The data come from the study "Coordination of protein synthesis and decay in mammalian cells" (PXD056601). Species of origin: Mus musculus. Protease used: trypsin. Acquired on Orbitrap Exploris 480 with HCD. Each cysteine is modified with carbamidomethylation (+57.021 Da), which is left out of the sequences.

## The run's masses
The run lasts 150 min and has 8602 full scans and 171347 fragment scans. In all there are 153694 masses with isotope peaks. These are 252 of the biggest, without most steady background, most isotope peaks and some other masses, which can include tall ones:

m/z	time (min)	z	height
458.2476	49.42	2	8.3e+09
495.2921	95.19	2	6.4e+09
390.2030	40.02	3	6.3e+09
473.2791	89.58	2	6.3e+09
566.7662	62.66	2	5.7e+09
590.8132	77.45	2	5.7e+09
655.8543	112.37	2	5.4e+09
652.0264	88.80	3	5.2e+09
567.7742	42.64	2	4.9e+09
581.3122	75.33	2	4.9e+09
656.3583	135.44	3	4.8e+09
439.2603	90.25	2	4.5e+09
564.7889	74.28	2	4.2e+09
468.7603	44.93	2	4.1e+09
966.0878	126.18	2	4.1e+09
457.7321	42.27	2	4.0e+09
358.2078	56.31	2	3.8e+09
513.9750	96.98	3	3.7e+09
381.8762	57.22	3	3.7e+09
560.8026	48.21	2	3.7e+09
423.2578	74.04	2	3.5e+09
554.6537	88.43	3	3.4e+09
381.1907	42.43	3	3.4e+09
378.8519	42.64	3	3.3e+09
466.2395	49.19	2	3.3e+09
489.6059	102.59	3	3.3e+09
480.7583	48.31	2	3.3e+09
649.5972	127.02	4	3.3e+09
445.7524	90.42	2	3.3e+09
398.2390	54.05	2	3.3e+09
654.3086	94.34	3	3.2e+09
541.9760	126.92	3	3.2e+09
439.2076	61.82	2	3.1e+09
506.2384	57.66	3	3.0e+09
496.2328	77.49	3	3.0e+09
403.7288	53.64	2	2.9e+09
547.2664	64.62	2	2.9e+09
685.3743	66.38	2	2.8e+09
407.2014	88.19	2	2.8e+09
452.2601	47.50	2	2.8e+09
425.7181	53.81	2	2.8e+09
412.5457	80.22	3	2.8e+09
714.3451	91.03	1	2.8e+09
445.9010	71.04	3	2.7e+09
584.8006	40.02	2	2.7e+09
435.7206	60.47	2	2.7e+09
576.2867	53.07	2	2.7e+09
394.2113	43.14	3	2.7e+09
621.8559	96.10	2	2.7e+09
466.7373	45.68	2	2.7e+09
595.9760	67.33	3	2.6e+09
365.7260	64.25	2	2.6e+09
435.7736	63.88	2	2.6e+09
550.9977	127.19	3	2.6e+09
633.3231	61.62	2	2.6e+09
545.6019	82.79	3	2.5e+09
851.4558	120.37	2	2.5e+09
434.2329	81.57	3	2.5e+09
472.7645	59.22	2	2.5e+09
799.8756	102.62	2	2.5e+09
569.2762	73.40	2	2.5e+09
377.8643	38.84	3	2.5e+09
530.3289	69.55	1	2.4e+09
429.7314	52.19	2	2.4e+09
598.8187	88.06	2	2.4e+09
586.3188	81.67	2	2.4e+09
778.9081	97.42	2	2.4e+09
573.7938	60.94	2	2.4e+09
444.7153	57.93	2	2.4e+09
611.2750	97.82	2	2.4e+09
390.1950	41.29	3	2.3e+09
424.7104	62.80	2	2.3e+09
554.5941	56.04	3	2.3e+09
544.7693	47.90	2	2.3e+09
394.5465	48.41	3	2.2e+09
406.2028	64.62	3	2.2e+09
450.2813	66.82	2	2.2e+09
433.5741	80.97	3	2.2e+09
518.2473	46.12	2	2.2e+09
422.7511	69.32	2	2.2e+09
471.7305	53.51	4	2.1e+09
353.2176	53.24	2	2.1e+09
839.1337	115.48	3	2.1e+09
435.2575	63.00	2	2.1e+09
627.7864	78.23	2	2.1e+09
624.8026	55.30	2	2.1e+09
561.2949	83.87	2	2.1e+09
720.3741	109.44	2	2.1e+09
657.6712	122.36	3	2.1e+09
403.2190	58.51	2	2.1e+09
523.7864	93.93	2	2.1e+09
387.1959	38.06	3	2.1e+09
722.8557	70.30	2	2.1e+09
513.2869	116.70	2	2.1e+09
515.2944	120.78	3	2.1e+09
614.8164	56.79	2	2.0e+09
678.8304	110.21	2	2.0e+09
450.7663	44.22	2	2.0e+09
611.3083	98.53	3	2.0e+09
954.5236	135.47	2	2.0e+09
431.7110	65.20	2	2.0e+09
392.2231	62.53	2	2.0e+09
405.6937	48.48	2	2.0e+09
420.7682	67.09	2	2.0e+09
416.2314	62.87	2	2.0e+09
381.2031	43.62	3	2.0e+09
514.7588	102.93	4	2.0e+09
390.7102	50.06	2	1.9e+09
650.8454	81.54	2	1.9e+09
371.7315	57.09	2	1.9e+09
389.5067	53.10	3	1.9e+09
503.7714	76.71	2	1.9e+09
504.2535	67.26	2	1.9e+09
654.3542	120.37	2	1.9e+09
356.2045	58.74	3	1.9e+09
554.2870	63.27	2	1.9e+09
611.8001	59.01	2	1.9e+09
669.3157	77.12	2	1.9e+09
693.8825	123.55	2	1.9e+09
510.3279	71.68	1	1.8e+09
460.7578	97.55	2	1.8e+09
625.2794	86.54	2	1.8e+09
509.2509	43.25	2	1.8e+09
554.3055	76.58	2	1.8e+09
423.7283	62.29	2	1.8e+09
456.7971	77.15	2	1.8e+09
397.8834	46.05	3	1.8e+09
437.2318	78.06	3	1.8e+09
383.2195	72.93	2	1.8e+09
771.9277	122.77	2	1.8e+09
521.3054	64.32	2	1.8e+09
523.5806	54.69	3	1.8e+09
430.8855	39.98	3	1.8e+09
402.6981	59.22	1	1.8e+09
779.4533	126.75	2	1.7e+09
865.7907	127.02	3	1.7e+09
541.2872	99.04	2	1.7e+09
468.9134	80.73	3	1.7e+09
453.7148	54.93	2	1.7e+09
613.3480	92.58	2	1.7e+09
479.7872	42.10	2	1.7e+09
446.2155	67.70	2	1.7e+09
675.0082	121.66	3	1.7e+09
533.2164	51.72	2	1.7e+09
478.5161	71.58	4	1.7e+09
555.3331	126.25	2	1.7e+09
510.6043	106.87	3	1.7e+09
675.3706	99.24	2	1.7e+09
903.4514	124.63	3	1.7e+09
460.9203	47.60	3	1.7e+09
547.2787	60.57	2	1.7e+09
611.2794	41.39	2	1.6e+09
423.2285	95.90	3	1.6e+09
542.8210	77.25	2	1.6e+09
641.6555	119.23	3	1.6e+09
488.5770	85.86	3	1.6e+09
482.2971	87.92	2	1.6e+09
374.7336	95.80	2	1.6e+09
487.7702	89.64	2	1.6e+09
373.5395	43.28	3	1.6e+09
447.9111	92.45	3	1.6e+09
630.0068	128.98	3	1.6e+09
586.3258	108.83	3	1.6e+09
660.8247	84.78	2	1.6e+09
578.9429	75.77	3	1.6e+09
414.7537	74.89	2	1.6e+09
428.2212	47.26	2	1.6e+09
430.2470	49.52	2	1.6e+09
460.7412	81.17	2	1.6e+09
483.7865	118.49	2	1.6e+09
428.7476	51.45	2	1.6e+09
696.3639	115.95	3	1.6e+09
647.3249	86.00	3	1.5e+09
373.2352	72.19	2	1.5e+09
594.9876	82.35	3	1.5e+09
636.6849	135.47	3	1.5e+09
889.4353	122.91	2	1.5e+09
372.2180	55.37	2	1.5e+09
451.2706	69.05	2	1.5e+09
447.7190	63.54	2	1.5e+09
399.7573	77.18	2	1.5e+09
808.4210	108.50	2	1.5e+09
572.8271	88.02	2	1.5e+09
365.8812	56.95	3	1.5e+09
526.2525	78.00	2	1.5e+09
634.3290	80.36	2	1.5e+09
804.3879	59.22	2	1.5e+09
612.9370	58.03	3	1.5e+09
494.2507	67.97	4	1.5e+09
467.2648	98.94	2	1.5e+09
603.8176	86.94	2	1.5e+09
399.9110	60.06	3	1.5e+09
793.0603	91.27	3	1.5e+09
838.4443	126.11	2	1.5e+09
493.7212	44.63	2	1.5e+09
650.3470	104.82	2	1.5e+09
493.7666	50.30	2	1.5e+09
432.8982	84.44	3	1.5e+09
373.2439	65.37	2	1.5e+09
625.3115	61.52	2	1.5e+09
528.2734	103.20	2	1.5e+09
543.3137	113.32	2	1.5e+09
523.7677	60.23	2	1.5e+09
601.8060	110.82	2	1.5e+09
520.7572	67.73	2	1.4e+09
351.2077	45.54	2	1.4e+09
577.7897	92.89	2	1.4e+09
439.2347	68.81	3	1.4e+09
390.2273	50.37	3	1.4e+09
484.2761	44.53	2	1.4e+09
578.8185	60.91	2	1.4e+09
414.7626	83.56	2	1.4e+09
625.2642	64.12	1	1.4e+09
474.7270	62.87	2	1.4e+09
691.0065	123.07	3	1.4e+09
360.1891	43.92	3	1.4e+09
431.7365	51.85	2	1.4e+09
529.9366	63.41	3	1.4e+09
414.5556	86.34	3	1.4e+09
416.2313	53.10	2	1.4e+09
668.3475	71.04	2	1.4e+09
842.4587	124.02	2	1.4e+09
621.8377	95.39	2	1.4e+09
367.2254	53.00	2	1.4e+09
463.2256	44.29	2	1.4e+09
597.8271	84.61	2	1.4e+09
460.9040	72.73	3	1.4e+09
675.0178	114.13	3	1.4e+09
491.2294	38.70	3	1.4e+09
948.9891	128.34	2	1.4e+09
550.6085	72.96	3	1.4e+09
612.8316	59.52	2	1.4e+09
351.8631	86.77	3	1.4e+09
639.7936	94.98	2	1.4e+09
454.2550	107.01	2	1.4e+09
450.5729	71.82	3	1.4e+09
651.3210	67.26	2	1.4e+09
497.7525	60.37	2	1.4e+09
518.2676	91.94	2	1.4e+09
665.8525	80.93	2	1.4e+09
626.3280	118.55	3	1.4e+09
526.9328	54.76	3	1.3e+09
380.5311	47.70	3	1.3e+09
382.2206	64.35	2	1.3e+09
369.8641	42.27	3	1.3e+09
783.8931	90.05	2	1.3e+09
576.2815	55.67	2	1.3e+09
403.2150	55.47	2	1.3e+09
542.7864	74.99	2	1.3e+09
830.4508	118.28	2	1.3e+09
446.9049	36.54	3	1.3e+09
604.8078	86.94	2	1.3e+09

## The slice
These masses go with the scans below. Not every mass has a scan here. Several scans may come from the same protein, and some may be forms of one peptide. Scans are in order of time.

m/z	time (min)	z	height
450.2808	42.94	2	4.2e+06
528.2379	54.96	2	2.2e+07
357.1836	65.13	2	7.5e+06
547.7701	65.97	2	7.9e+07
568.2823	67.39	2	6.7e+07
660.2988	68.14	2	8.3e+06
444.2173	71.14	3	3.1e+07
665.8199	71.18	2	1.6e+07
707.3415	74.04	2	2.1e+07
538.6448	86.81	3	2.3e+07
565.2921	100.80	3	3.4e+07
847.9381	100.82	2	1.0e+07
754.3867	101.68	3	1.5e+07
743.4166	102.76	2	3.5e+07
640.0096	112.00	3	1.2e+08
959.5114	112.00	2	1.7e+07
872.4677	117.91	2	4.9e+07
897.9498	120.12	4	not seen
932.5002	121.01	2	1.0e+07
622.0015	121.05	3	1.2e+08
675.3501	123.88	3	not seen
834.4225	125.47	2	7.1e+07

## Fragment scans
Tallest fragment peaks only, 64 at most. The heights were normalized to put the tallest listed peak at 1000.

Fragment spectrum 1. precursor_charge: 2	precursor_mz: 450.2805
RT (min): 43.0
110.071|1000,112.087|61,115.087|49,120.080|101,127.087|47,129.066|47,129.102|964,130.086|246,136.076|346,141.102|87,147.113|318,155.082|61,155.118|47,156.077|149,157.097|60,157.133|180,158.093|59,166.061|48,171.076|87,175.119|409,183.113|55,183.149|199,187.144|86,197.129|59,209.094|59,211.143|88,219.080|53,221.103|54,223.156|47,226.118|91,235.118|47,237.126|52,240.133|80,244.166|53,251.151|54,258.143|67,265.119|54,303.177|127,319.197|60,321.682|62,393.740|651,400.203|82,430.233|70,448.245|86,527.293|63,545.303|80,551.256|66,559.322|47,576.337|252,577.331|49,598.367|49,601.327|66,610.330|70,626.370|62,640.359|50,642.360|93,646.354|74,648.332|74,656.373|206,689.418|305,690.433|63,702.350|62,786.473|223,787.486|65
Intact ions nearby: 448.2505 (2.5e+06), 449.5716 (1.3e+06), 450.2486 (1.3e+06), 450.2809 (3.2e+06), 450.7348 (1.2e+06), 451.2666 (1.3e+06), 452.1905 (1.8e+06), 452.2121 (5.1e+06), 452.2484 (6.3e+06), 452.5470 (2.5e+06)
Ion assignments: y1 = 147.11 | y3 = 319.20 | y4 = 448.25 | y5 = 576.34 | y6 = 689.42 | y7 = 786.47 | y7^2+ = 393.74 | b2 = 211.14 | y1-18 = 129.10 | y1-17 = 130.09 | y4-18 = 430.23 | a2 = 183.15
First choice: LPLKETAK
ID confidence: confident
Source protein: Nuclear pore complex protein Nup153 (Nup153, E9Q3G8)

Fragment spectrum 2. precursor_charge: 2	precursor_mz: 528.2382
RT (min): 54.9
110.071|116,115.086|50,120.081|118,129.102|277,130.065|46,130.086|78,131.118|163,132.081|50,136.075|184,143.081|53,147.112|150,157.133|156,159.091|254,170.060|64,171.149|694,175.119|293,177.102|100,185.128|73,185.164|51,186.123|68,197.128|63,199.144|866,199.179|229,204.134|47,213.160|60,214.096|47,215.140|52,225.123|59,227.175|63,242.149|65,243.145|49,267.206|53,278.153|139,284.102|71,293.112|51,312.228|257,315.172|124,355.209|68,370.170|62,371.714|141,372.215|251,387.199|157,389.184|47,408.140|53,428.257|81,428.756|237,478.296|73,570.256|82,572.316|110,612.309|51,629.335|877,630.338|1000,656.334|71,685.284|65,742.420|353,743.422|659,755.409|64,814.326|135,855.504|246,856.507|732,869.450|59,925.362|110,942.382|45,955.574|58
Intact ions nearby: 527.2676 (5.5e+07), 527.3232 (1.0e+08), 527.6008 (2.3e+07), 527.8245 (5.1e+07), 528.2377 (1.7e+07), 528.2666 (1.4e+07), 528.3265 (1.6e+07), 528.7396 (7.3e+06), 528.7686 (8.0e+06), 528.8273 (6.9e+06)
Ion assignments: y1 = 147.11 | y2 = 278.15 | y4 = 570.26 | y5 = 685.28 | y6 = 814.33 | y7 = 942.38 | b2 = 242.15 | y1-18 = 129.10 | y1-17 = 130.09 | y3-18 = 389.18 | y7-17 = 925.36 | b2-17 = 225.12 | Y immonium = 136.08
First choice: LQEDYEMK
ID confidence: fairly confident
Source protein: R86 (Serpinb9b, Q9DAV6)

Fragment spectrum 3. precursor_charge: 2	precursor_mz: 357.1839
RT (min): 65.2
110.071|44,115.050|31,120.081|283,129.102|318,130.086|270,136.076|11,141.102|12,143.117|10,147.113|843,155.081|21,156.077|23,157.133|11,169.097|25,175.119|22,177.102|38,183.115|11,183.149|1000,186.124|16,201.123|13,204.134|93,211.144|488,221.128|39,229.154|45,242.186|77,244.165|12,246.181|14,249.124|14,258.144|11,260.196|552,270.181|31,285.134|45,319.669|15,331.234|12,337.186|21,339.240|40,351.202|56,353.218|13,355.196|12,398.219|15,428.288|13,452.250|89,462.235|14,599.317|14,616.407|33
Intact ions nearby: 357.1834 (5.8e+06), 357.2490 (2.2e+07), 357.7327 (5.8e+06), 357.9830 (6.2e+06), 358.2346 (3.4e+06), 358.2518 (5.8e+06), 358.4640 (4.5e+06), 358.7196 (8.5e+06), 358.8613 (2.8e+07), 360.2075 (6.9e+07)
Ion assignments: y1 = 147.11 | y2 = 204.13 | y3 = 351.20 | y4 = 452.25 | y5 = 599.32 | b2 = 115.05 | y1-18 = 129.10 | y1-17 = 130.09 | y2-18 = 186.12 | y6-18^2+ = 319.67 | F immonium = 120.08
First choice: GGFTFGK
ID confidence: confident
Source protein: Nuclear pore complex protein Nup153 (Nup153, E9Q3G8)

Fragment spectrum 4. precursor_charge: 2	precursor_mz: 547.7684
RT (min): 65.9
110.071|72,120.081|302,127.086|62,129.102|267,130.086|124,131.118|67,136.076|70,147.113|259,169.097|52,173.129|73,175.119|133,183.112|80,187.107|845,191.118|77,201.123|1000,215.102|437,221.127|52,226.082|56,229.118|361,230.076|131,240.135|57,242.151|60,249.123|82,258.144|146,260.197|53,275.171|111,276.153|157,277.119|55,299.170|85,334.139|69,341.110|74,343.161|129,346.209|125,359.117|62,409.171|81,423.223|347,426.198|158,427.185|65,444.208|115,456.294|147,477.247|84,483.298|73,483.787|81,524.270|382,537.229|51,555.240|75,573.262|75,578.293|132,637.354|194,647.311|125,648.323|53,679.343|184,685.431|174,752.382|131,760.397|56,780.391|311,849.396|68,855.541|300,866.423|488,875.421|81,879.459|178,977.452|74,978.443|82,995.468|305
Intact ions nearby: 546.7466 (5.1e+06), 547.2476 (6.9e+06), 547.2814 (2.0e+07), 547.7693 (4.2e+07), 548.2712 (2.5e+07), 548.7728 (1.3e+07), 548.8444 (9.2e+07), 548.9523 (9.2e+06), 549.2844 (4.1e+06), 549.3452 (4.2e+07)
Ion assignments: y1 = 147.11 | y2 = 276.15 | y3 = 423.22 | y4 = 524.27 | y5 = 637.35 | y6 = 752.38 | y7 = 866.42 | y8 = 995.47 | b2 = 229.12 | b3 = 343.16 | y1-18 = 129.10 | y1-17 = 130.09 | y2-18 = 258.14 | y7-17 = 849.40 | y8-18 = 977.45 | y8-17 = 978.44 | a2 = 201.12 | int TF-28 = 221.13 | int ND = 230.08 | int TF = 249.12 | int FE = 277.12 | int END-18 = 341.11 | int END = 359.12 | int NDLT = 444.21 | F immonium = 120.08
First choice: VENDLTFEK
ID confidence: confident
Source protein: R86 (Serpinb9b, Q9DAV6)

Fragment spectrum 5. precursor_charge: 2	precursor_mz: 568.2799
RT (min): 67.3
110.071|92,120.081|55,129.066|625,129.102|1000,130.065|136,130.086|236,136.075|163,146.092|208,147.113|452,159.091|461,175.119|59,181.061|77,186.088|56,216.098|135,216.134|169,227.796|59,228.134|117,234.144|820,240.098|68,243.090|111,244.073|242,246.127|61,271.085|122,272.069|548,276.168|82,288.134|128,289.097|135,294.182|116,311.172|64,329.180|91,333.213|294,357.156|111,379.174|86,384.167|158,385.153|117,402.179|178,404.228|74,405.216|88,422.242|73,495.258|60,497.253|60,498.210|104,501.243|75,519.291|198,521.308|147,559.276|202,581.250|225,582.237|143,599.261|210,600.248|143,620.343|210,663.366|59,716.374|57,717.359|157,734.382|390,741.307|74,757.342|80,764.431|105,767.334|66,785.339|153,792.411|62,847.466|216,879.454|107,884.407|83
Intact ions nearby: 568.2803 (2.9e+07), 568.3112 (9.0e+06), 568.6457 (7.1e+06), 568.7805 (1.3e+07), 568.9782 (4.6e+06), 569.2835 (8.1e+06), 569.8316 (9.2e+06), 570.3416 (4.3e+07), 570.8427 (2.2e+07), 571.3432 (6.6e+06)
Ion assignments: y1 = 147.11 | y2 = 234.14 | y3 = 333.21 | y4 = 519.29 | y5 = 620.34 | y6 = 734.38 | y7 = 847.47 | b2 = 289.10 | b3 = 402.18 | y1-18 = 129.10 | y1-17 = 130.09 | y2-18 = 216.13 | y6-18 = 716.37 | y6-17 = 717.36 | b2-18 = 271.09 | b2-17 = 272.07 | b3-18 = 384.17 | b3-17 = 385.15 | b4-18 = 498.21 | b5-18 = 599.26 | b5-17 = 600.25 | b6-18 = 785.34 | b7-18 = 884.41 | p-18^2+ = 559.28 | int NT = 216.10 | int IN = 228.13 | int TW = 288.13 | int INT-18 = 311.17 | int INT = 329.18 | int NTWV = 501.24 | W immonium = 159.09
First choice: QCINTWVSK
ID confidence: confident
Source protein: R86 (Serpinb9b, Q9DAV6)

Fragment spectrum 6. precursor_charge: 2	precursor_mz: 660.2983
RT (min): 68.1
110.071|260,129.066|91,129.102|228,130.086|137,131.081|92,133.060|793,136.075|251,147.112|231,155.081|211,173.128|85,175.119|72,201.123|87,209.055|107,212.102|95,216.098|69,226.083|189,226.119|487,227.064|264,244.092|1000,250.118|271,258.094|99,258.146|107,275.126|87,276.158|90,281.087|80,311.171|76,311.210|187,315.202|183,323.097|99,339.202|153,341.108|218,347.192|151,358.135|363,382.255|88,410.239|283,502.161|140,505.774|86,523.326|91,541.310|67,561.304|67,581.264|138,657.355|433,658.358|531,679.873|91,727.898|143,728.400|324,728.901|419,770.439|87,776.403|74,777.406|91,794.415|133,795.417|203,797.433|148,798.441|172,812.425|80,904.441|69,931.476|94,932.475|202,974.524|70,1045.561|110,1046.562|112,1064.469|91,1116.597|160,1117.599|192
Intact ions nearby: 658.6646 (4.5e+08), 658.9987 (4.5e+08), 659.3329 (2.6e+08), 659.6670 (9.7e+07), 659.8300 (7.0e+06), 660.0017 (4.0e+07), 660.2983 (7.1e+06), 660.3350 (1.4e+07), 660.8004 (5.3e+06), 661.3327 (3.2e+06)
Ion assignments: y1 = 147.11 | y3 = 315.20 | y8 = 904.44 | y9 = 1064.47 | y10^2+ = 581.26 | y1-18 = 129.10 | y1-17 = 130.09 | y2-17 = 201.12 | a2 = 131.08
First choice: SAPCEDPFTPAK
ID confidence: fairly confident
Source protein: Nuclear pore complex protein Nup153 (Nup153, E9Q3G8)

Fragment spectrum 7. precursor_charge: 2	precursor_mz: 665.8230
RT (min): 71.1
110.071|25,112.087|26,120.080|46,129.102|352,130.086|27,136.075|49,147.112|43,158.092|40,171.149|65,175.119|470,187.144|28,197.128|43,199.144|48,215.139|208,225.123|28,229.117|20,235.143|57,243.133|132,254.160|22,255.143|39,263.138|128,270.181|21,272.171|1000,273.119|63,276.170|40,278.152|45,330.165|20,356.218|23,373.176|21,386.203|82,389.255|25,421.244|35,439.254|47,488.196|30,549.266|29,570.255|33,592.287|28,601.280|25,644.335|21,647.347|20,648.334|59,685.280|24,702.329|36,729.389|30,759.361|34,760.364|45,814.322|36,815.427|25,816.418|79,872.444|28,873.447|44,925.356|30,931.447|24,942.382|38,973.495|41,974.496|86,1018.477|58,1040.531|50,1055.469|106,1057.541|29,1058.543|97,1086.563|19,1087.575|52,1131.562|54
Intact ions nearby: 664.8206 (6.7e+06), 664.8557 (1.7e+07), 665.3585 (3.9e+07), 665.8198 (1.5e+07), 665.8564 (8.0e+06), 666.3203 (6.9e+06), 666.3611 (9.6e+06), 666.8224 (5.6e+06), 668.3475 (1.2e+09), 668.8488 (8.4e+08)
Compared with scan 2, the neutral mass is about 275.17 Da heavier. The peaks in common include that scan's y1, y2, y4, y5, y6 and y7.
Ion assignments: y1 = 147.11 | y2 = 278.15 | y4 = 570.26 | y5 = 685.28 | y6 = 814.32 | y7 = 942.38 | y8 = 1055.47 | y9^2+ = 592.29 | b2 = 276.17 | b3 = 389.26 | y1-18 = 129.10 | y1-17 = 130.09 | y7-17 = 925.36 | F immonium = 120.08 | Y immonium = 136.08
First choice: FKLQEDYEMK
ID confidence: fairly confident
Source protein: R86 (Serpinb9b, Q9DAV6)
Likely co-fragmented peptide: ELLTLDEKDPR [z=2] - y1 = 175.12 | b2 = 243.13 | y2 = 272.17 | b3 = 356.22 | y5 = 644.34 | y6 = 759.36 | y7 = 872.44 | y8 = 973.50 | b9 = 1057.54

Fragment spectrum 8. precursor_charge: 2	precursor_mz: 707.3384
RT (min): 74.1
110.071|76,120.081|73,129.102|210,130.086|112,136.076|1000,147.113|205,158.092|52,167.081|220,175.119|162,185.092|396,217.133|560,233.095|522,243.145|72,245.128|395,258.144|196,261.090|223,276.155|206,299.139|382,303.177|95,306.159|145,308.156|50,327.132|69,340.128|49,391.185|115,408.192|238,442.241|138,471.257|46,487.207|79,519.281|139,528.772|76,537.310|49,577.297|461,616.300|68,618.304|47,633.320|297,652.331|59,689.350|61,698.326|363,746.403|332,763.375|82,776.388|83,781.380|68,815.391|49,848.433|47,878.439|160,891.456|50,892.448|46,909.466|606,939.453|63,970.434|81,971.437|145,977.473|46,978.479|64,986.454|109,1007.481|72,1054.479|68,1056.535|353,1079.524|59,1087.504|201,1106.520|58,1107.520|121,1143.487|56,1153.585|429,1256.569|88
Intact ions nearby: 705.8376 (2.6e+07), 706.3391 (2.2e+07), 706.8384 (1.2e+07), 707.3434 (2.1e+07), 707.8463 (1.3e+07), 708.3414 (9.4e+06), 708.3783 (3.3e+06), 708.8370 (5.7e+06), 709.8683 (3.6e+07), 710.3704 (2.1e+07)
Ion assignments: y1 = 147.11 | y2 = 276.16 | y3 = 391.19 | y4 = 519.28 | y5 = 633.32 | y6 = 746.40 | y7 = 909.47 | y8 = 1056.54 | y8^2+ = 528.77 | y9 = 1153.59 | y9^2+ = 577.30 | b2 = 261.09 | y1-18 = 129.10 | y1-17 = 130.09 | y2-18 = 258.14 | y5-18^2+ = 308.16 | y7-18 = 891.46 | y7-17 = 892.45 | b3-18 = 340.13 | a2 = 233.10 | int PF-28 = 217.13 | int NK = 243.15 | int PF = 245.13 | int PFY = 408.19 | int INKD = 471.26 | F immonium = 120.08 | Y immonium = 136.08
First choice: EMPFYINKDEK
ID confidence: confident
Source protein: R86 (Serpinb9b, Q9DAV6)
Likely co-fragmented peptide: YYTGNYDQYVK [z=2] - b2 = 327.13 | y5 = 652.33 | y6 = 815.39 | y8 = 986.45 | y9 = 1087.50

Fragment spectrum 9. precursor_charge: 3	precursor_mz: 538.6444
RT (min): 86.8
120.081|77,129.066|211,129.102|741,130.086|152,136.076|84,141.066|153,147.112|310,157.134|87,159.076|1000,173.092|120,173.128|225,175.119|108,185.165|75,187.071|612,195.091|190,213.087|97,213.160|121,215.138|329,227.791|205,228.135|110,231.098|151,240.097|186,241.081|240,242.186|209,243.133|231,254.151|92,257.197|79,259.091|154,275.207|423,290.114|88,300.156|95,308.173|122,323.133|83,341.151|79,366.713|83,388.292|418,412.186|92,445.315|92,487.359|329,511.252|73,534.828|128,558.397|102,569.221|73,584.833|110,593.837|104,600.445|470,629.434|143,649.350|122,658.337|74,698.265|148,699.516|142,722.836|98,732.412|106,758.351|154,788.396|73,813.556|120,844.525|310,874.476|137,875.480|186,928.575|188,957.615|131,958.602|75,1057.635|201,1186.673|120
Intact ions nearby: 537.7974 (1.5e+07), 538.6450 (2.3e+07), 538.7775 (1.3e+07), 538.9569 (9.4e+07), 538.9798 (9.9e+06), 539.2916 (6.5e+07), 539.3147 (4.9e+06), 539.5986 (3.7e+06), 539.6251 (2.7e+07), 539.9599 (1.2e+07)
Ion assignments: y1 = 147.11 | y2 = 275.21 | y3 = 388.29 | y4 = 445.32 | y5 = 558.40 | y6 = 629.43 | y8 = 844.53 | y9 = 957.62 | y1-18 = 129.10 | y1-17 = 130.09 | y2-18 = 257.20 | y10-17^2+ = 534.83 | b2-18 = 240.10 | b2-17 = 241.08 | b4-18 = 412.19 | b5-18 = 511.25
First choice: EQTAVQISQALGLKK
ID confidence: confident
Source protein: R86 (Serpinb9b, Q9DAV6)

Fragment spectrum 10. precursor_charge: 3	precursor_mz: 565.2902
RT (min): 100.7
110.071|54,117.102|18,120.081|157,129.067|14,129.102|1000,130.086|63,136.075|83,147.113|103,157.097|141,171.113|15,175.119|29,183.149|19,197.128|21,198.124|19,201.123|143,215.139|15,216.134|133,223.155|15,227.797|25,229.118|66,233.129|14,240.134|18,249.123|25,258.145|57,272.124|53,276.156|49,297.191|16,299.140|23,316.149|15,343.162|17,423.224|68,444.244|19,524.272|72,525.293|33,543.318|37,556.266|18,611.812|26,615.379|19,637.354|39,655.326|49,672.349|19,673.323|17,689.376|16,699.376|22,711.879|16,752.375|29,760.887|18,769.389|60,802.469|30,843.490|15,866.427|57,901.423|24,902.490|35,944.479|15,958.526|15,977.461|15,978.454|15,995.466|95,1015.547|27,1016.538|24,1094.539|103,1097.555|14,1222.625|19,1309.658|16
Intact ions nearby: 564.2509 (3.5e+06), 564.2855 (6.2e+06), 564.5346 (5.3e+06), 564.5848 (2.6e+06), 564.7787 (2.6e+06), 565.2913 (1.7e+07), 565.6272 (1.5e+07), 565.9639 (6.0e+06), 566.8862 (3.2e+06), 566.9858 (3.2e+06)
Compared with scan 4, this peptide measures about 599.33 Da heavier. Shared peaks include scan 4's y1, y2, y3, y4, y5, y6, y7 and y8.
Ion assignments: y1 = 147.11 | y2 = 276.16 | y3 = 423.22 | y4 = 524.27 | y5 = 637.35 | y6 = 752.38 | y7 = 866.43 | y8 = 995.47 | y9 = 1094.54 | y10 = 1222.63 | y10^2+ = 611.81 | y11 = 1309.66 | y11^2+ = 655.33 | y12^2+ = 711.88 | y13^2+ = 769.39 | b2 = 157.10 | b3 = 272.12 | y1-17 = 130.09 | y2-18 = 258.15 | y8-18 = 977.46 | y8-17 = 978.45 | y13-17^2+ = 760.89 | a2 = 129.10 | int LT-18 = 197.13 | int SK-18 = 198.12 | int LS = 201.12 | int LT = 215.14 | int SK = 216.13 | int DL = 229.12 | int TF = 249.12 | int DLS = 316.15 | int VEN = 343.16 | int DLSK = 444.24 | F immonium = 120.08
First choice: GVDLSKVENDLTFEK
ID confidence: confident
Source protein: R86 (Serpinb9b, Q9DAV6)

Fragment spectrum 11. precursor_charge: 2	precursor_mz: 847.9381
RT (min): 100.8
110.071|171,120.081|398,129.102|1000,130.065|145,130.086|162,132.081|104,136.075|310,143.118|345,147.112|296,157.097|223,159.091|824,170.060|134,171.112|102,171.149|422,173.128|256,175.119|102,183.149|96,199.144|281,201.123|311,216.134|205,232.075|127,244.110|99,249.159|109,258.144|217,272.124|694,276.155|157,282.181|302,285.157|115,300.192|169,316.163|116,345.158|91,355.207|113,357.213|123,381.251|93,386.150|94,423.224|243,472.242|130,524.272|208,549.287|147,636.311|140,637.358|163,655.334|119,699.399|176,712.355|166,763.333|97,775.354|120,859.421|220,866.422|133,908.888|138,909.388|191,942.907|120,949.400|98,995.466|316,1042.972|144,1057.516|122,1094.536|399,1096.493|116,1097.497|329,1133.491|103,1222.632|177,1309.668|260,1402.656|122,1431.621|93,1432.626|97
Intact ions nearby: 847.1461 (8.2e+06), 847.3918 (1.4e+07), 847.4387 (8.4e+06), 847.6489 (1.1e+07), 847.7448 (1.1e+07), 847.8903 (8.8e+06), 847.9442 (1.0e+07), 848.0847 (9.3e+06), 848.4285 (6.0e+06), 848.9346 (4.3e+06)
Ion assignments: y1 = 147.11 | y2 = 276.16 | y3 = 423.22 | y4 = 524.27 | y5 = 637.36 | y7 = 866.42 | y8 = 995.47 | y9 = 1094.54 | y10 = 1222.63 | y11 = 1309.67 | y11^2+ = 655.33 | b2 = 157.10 | b3 = 272.12 | b5 = 472.24 | b7 = 699.40 | b10 = 1057.52 | y1-17 = 130.09 | y2-18 = 258.14 | a2 = 129.10 | int LS-28 = 173.13 | int LS = 201.12 | int SK = 216.13 | int KVE = 357.21 | F immonium = 120.08
First choice: GVDLSKVENDLTFEK via the M+1 peak
ID confidence: confident
Source protein: R86 (Serpinb9b, Q9DAV6)

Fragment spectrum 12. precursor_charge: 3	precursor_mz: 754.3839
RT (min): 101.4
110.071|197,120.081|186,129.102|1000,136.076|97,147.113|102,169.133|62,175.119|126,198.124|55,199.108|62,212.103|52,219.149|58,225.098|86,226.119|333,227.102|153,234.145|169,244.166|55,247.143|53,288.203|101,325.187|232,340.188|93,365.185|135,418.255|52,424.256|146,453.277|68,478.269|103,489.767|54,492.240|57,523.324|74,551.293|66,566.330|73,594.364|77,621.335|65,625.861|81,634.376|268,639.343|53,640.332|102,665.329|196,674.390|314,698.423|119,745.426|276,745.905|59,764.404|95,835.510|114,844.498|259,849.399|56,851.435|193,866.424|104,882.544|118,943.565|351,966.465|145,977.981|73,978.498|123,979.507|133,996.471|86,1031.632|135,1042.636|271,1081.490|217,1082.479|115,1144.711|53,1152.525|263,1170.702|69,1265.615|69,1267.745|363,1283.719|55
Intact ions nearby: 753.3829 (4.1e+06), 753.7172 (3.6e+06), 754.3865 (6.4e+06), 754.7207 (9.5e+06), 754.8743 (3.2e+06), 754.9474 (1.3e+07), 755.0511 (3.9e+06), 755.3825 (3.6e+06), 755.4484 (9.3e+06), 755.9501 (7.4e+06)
Ion assignments: y1 = 175.12 | y4 = 551.29 | y6 = 764.40 | y7 = 851.44 | y8 = 966.47 | y9 = 1081.49 | y10 = 1152.53 | y11 = 1265.62 | b2-18 = 212.10 | b6-18 = 639.34 | b6-17 = 640.33 | b8-17 = 866.42 | b9-17 = 979.51 | b9-18^2+ = 489.77 | int IPE = 340.19 | F immonium = 120.08
First choice: QTEGKIPELLADDSVNFQTR
ID confidence: fairly confident
Source protein: R86 (Serpinb9b, Q9DAV6)

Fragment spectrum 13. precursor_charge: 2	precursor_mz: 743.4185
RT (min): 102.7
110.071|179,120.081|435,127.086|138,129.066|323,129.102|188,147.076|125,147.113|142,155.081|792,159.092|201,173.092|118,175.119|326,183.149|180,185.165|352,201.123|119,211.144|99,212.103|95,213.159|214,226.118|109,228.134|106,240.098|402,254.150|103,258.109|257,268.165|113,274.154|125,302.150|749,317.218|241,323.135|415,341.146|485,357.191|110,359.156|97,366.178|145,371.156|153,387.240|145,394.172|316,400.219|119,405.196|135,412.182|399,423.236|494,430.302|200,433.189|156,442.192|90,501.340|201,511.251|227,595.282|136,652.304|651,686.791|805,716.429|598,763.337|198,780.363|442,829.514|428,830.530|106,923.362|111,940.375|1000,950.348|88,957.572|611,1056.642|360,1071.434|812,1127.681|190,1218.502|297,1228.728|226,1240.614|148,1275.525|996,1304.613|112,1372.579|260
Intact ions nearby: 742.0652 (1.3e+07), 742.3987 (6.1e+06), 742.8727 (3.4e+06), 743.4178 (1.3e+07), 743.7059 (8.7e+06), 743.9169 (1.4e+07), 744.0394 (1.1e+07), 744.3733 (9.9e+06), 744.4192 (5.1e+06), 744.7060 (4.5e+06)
Against scan 9, this peptide measures about 128.09 Da lighter. The peaks in common include scan 9's y1. Moved by the same mass: that scan's y4 to 317.22 (y3 here), y5 to 430.30 (y4 here), y6 to 501.34 (y5 here), y8 to 716.43 (y7 here), y9 to 829.51 (y8 here).
Ion assignments: y1 = 147.11 | y3 = 317.22 | y4 = 430.30 | y5 = 501.34 | y7 = 716.43 | y8 = 829.51 | y9 = 957.57 | y10 = 1056.64 | y11 = 1127.68 | y12 = 1228.73 | b2 = 258.11 | b3 = 359.16 | y1-18 = 129.10 | b2-18 = 240.10 | b3-18 = 341.15 | b4-18 = 412.18 | b5-18 = 511.25 | int QTAV = 400.22
First choice: EQTAVQISQALGLK
ID confidence: confident
Source protein: R86 (Serpinb9b, Q9DAV6)

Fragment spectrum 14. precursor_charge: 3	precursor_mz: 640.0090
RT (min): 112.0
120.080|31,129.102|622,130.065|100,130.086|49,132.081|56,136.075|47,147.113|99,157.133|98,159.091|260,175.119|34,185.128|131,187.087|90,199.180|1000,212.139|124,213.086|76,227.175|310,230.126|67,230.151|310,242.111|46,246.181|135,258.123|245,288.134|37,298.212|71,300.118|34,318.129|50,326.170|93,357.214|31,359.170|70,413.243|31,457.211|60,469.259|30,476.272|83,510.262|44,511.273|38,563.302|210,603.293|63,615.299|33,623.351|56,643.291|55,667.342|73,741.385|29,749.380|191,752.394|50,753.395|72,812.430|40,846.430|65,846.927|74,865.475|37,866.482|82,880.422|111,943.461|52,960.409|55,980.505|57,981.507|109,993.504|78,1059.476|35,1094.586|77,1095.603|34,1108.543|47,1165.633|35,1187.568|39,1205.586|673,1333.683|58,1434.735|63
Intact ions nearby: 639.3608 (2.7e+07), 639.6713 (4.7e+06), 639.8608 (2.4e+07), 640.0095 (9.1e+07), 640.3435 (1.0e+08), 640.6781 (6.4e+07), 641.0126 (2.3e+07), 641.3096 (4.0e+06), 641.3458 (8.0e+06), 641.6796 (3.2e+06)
Ion assignments: y1 = 147.11 | y2 = 246.18 | y4 = 476.27 | y5 = 563.30 | y6 = 749.38 | y7 = 880.42 | y8 = 993.50 | y9 = 1108.54 | y10 = 1205.59 | y10^2+ = 603.29 | y11 = 1333.68 | y11^2+ = 667.34 | y12 = 1434.74 | y14^2+ = 846.43 | b2 = 227.18 | b3 = 298.21 | b6^2+ = 357.21 | y1-18 = 129.10 | y1-17 = 130.09 | y4-17^2+ = 230.13 | y10-18 = 1187.57 | a2 = 199.18 | int TK-18 = 212.14 | int PD = 213.09 | int TK = 230.15 | int AW = 258.12 | int WT = 288.13 | int MW = 318.13 | int PDI = 326.17 | int AWT = 359.17 | int PDIM = 457.21 | int PDIMW = 643.29 | W immonium = 159.09 | y14^2+ M+1 = 846.93
First choice: LIAWTKPDIMWSTEVK
ID confidence: confident
Source protein: R86 (Serpinb9b, Q9DAV6)
Likely co-fragmented peptide: LALDIEIATYR [z=2] - y1 = 175.12 | b2 = 185.13 | y4 = 510.26 | y5 = 623.35 | y6 = 752.39 | y7 = 865.48 | y8 = 980.51

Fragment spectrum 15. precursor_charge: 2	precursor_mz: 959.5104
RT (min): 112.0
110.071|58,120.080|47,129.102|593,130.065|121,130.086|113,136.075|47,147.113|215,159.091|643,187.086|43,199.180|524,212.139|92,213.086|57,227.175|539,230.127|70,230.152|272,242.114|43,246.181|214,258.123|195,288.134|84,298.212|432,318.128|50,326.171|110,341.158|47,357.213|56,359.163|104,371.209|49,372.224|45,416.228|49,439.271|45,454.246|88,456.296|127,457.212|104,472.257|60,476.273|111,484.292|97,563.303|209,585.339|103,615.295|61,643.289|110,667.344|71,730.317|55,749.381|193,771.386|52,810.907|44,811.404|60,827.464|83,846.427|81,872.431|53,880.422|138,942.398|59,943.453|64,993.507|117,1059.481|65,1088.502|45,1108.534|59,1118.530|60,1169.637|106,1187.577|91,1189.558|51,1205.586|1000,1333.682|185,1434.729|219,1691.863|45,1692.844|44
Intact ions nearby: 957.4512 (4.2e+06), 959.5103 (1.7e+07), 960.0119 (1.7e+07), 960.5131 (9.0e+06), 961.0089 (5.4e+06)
Same neutral mass as scan 14, at another charge and at about the same time. Shared peaks include that scan's y7, y8, y9, y10, y11, y11^2+, y12 and y14^2+.
Ion assignments: y1 = 147.11 | y2 = 246.18 | y4 = 476.27 | y5 = 563.30 | y6 = 749.38 | y7 = 880.42 | y8 = 993.51 | y9 = 1108.53 | y10 = 1205.59 | y11 = 1333.68 | y11^2+ = 667.34 | y12 = 1434.73 | y13^2+ = 810.91 | y14^2+ = 846.43 | b2 = 227.18 | b3 = 298.21 | b4 = 484.29 | b5 = 585.34 | b10 = 1169.64 | y1-18 = 129.10 | y1-17 = 130.09 | y3-18 = 357.21 | y10-18 = 1187.58 | a2 = 199.18 | a4 = 456.30 | int TK-18 = 212.14 | int PD = 213.09 | int AW-28 = 230.13 | int TK = 230.15 | int AW = 258.12 | int WT = 288.13 | int MW = 318.13 | int PDI = 326.17 | int IAW = 371.21 | int WTK = 416.23 | int PDIM = 457.21 | int IAWT = 472.26 | int PDIMW = 643.29 | int PDIMWS = 730.32 | W immonium = 159.09 | y13^2+ M+1 = 811.40
First choice: LIAWTKPDIMWSTEVK
ID confidence: confident
Source protein: R86 (Serpinb9b, Q9DAV6)

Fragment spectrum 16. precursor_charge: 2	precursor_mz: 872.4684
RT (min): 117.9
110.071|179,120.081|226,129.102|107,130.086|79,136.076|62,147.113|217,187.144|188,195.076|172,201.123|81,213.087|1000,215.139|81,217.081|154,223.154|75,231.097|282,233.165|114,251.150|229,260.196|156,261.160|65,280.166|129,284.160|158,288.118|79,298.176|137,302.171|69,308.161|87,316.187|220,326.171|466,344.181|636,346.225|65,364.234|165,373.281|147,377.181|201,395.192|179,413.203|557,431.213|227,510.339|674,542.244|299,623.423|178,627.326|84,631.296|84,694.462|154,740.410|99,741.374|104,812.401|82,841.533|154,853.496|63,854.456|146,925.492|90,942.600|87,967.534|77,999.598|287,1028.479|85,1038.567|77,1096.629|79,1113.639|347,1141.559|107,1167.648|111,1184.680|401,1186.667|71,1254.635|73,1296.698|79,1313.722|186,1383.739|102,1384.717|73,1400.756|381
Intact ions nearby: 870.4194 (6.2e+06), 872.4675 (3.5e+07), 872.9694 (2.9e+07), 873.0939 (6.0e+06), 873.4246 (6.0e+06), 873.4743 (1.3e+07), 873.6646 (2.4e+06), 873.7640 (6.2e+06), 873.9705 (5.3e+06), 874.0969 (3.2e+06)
Ion assignments: y1 = 147.11 | y2 = 260.20 | y3 = 373.28 | y4 = 510.34 | y5 = 623.42 | y6 = 694.46 | y7 = 841.53 | y9 = 999.60 | y10 = 1113.64 | y11 = 1184.68 | y12 = 1313.72 | y13 = 1400.76 | b2 = 231.10 | b3 = 344.18 | b4 = 431.21 | b6 = 631.30 | y1-18 = 129.10 | y1-17 = 130.09 | y11-17 = 1167.65 | y12-17 = 1296.70 | b2-18 = 213.09 | b3-18 = 326.17 | b4-18 = 413.20 | b5-18 = 542.24 | a3 = 316.19 | int TL-28 = 187.14 | int LS = 201.12 | int TL = 215.14 | int SE = 217.08 | int IH-28 = 223.15 | int IH = 251.15 | int TLS-18 = 284.16 | int SEA = 288.12 | int TLS = 302.17 | int IHL = 364.23 | int GTFA = 377.18 | H immonium = 110.07 | F immonium = 120.08
First choice: (ac)-STLSEANGTFAIHLLK
ID confidence: confident
Source protein: R86 (Serpinb9b, Q9DAV6)

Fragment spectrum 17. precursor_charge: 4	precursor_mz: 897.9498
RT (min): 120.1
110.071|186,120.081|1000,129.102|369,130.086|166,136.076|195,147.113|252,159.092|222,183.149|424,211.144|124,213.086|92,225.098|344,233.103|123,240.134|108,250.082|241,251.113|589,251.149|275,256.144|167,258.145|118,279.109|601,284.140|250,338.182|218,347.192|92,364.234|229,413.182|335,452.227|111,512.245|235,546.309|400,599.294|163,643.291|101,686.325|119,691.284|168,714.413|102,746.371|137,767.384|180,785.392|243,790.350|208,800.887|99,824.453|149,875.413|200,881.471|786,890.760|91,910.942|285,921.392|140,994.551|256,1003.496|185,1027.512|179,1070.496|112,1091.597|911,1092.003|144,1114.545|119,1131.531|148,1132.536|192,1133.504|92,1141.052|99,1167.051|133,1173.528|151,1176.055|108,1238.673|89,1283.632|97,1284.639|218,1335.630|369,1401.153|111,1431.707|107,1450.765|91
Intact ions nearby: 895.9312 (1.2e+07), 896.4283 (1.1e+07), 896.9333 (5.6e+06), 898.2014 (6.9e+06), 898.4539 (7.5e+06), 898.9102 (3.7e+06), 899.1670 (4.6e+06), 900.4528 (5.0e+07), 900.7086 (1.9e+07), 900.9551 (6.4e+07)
Ion assignments: y1 = 147.11 | y8 = 824.45 | y9 = 881.47 | y10 = 994.55 | y11 = 1091.60 | y11^2+ = 546.31 | y12 = 1238.67 | b2 = 225.10 | b3 = 338.18 | b4 = 452.23 | b5 = 599.29 | b6 = 686.33 | b7 = 785.39 | b9 = 1027.51 | b10 = 1114.55 | b16^2+ = 910.94 | b22^2+ = 1176.06 | y1-18 = 129.10 | y1-17 = 130.09 | b7-18 = 767.38 | b21-18^2+ = 1131.53 | b22-18^2+ = 1167.05 | int PI-28 = 183.15 | int PI = 211.14 | int IGS-18 = 240.13 | int HL = 251.15 | int IGS = 258.15 | H immonium = 110.07 | F immonium = 120.08
First choice: SHLNFSVLESPALHCQPSTSSAFPIGSSGFSLVK
ID confidence: fairly confident
Source protein: Nuclear pore complex protein Nup153 (Nup153, E9Q3G8)

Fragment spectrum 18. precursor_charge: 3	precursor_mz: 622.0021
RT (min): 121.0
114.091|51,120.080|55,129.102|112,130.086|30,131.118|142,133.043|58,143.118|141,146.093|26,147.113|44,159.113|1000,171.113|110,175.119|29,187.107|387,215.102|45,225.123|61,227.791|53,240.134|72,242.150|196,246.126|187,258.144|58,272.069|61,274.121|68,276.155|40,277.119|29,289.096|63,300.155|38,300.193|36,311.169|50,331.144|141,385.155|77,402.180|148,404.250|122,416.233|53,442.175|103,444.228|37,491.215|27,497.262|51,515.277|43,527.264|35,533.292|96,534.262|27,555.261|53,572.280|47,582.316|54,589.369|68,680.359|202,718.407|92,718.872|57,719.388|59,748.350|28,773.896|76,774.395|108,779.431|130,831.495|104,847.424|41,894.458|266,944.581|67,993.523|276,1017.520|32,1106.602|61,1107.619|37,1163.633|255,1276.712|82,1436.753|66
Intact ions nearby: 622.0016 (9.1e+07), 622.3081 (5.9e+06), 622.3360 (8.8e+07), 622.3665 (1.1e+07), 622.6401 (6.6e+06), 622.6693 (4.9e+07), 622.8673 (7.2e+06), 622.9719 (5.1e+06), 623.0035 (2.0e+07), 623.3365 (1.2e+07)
Ion assignments: y1 = 147.11 | y2 = 276.16 | y3 = 404.25 | y4 = 533.29 | y5 = 680.36 | y6 = 779.43 | y7 = 894.46 | y8 = 993.52 | y8^2+ = 497.26 | y9 = 1106.60 | y10 = 1163.63 | y10^2+ = 582.32 | y11 = 1276.71 | y12 = 1436.75 | y12^2+ = 718.87 | b2 = 187.11 | b3 = 300.19 | y1-18 = 129.10 | y1-17 = 130.09 | y2-18 = 258.14 | y4-18 = 515.28 | y13-18^2+ = 773.90 | y13-17^2+ = 774.40 | a2 = 159.11 | int LG-28 = 143.12 | int LG = 171.11 | int VD = 215.10 | int LQ = 242.15 | int CL-28 = 246.13 | int CL = 274.12 | int FE = 277.12 | int QC = 289.10 | int CLG = 331.14 | int LQC = 402.18 | int CLGI = 444.23 | int DVFE = 491.22 | F immonium = 120.08 | C(cam) immonium = 133.04
First choice: SVLQCLGIVDVFEKEK
ID confidence: confident
Source protein: R86 (Serpinb9b, Q9DAV6)

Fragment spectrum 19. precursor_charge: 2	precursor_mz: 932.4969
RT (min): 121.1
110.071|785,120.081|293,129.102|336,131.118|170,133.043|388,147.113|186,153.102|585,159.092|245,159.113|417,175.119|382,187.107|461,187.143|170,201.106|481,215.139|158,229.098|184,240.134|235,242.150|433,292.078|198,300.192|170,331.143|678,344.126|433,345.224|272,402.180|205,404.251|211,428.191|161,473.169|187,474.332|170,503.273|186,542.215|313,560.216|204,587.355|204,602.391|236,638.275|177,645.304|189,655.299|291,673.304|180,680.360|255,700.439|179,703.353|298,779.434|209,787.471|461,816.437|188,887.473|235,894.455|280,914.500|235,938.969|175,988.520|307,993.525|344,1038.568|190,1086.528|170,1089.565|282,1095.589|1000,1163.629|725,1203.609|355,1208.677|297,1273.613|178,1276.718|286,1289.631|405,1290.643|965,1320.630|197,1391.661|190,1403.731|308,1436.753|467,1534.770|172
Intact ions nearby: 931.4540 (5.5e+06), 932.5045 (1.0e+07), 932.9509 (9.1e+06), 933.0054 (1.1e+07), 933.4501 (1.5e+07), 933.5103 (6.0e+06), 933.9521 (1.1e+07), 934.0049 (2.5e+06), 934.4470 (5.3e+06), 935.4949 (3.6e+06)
The same neutral mass as scan 18, in a different charge state and at about the same time. The peaks in common include that scan's y3, y5, y6, y7, y8, y10, y11 and y12.
Ion assignments: y1 = 147.11 | y3 = 404.25 | y5 = 680.36 | y6 = 779.43 | y7 = 894.46 | y8 = 993.53 | y10 = 1163.63 | y11 = 1276.72 | y12 = 1436.75 | b2 = 187.11 | b3 = 300.19 | y1-18 = 129.10 | a2 = 159.11 | int LQC = 402.18 | F immonium = 120.08 | C(cam) immonium = 133.04
First choice: SVLQCLGIVDVFEKEK
ID confidence: confident
Source protein: R86 (Serpinb9b, Q9DAV6)
Likely co-fragmented peptide: AVCMLSNTTAIAEAWAR [z=2] - y1 = 175.12 | b3 = 331.14 | y4 = 503.27 | y6 = 703.35 | y7 = 816.44 | y8 = 887.47 | y9 = 988.52 | y10 = 1089.57 | y11 = 1203.61 | y12 = 1290.64 | y13 = 1403.73 | y14 = 1534.77

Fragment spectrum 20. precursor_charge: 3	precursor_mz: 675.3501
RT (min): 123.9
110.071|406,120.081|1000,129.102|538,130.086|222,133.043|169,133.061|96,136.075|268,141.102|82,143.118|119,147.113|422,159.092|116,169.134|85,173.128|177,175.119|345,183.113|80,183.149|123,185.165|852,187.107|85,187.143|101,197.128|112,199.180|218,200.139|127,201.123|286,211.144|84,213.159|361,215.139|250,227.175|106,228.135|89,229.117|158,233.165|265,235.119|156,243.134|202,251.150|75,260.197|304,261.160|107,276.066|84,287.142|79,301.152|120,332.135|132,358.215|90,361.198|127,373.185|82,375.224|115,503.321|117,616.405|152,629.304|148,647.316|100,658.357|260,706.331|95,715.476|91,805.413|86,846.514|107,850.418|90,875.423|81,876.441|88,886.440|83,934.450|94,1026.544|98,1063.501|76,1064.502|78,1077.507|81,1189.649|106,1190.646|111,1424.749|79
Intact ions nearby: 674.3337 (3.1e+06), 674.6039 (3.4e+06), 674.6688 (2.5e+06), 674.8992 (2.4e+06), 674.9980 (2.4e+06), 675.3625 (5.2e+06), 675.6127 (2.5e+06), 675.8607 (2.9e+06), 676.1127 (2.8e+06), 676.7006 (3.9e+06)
Ion assignments: y1 = 147.11 | y2 = 260.20 | y3 = 375.22 | y4 = 503.32 | y5 = 616.41 | y6 = 715.48 | y7 = 846.51 | y10 = 1189.65 | b2 = 213.16 | y1-18 = 129.10 | y1-17 = 130.09 | a2 = 185.17 | F immonium = 120.08 | C(cam) immonium = 133.04 | y10 M+1 = 1190.65
First choice: LVIDCSFDDLMVLKDIK
ID confidence: confident
Source protein: tRNA methyltransferase 10 homolog A (Trmt10a, A0A0R4J205)

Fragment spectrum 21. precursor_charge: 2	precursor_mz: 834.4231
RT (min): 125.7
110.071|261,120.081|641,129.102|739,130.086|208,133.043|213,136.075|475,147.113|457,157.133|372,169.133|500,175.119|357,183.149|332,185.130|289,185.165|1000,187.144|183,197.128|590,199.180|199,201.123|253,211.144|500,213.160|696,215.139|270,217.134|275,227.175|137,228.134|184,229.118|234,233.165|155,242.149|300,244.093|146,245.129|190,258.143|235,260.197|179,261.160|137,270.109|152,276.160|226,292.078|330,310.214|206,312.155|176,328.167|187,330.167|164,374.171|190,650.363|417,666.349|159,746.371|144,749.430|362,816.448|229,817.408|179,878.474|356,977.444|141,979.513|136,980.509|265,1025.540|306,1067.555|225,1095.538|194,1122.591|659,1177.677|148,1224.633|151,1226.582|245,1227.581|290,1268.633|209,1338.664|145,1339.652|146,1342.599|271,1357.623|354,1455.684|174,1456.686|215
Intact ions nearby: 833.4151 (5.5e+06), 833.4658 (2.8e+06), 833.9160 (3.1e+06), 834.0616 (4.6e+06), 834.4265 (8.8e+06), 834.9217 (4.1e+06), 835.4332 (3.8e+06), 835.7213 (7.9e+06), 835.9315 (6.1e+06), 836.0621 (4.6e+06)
Relative to scan 20, this peptide measures about 356.20 Da lighter. Shared peaks include that scan's b2, y1 and y2.
Ion assignments: y1 = 147.11 | y2 = 260.20 | y8 = 980.51 | y10 = 1227.58 | y11 = 1342.60 | y12 = 1455.68 | b2 = 213.16 | y1-18 = 129.10 | y1-17 = 130.09 | a2 = 185.17 | F immonium = 120.08 | C(cam) immonium = 133.04 | y12 M+1 = 1456.69
First choice: LVIDCSFDDLMVLK
ID confidence: confident
Source protein: tRNA methyltransferase 10 homolog A (Trmt10a, A0A0R4J205)

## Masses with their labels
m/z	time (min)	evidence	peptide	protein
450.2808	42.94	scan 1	LPLKETAK	Nup153
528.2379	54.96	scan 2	LQEDYEMK	Serpinb9b
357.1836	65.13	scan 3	GGFTFGK	Nup153
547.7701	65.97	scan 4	VENDLTFEK	Serpinb9b
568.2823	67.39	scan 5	QCINTWVSK	Serpinb9b
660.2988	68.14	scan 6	SAPCEDPFTPAK	Nup153
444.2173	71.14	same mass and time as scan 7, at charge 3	FKLQEDYEMK	Serpinb9b
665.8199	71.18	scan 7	FKLQEDYEMK	Serpinb9b
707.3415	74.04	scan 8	EMPFYINKDEK	Serpinb9b
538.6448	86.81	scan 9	EQTAVQISQALGLKK	Serpinb9b
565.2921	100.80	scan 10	GVDLSKVENDLTFEK	Serpinb9b
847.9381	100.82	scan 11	GVDLSKVENDLTFEK via the M+1 peak	Serpinb9b
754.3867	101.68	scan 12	QTEGKIPELLADDSVNFQTR	Serpinb9b
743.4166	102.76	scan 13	EQTAVQISQALGLK	Serpinb9b
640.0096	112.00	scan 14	LIAWTKPDIMWSTEVK	Serpinb9b
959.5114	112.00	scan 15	LIAWTKPDIMWSTEVK	Serpinb9b
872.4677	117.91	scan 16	(ac)-STLSEANGTFAIHLLK	Serpinb9b
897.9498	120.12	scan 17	SHLNFSVLESPALHCQPSTSSAFPIGSSGFSLVK	Nup153
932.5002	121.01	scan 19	SVLQCLGIVDVFEKEK	Serpinb9b
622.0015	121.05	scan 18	SVLQCLGIVDVFEKEK	Serpinb9b
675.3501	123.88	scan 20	LVIDCSFDDLMVLKDIK	Trmt10a
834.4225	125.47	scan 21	LVIDCSFDDLMVLK	Trmt10a

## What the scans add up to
- Scans 1, 3, 6 and 17: 4 peptides of Nuclear pore complex protein Nup153 (Nup153, E9Q3G8). These scans cover residues 135-168, 586-597, 682-689 and 1069-1075 of its 1462 residues.
- Scans 2, 4, 5, 7, 8, 9, 10, 11, 12, 13, 14, 15, 16, 18 and 19: 12 peptides of R86 (Serpinb9b, Q9DAV6). These scans cover residues 2-17, 48-62, 130-158, 182-192, 236-266 and 272-297 of its 377 residues.
- Scans 20 and 21: 2 peptides of tRNA methyltransferase 10 homolog A (Trmt10a, A0A0R4J205). These scans cover residues 102-118 of its 328 residues.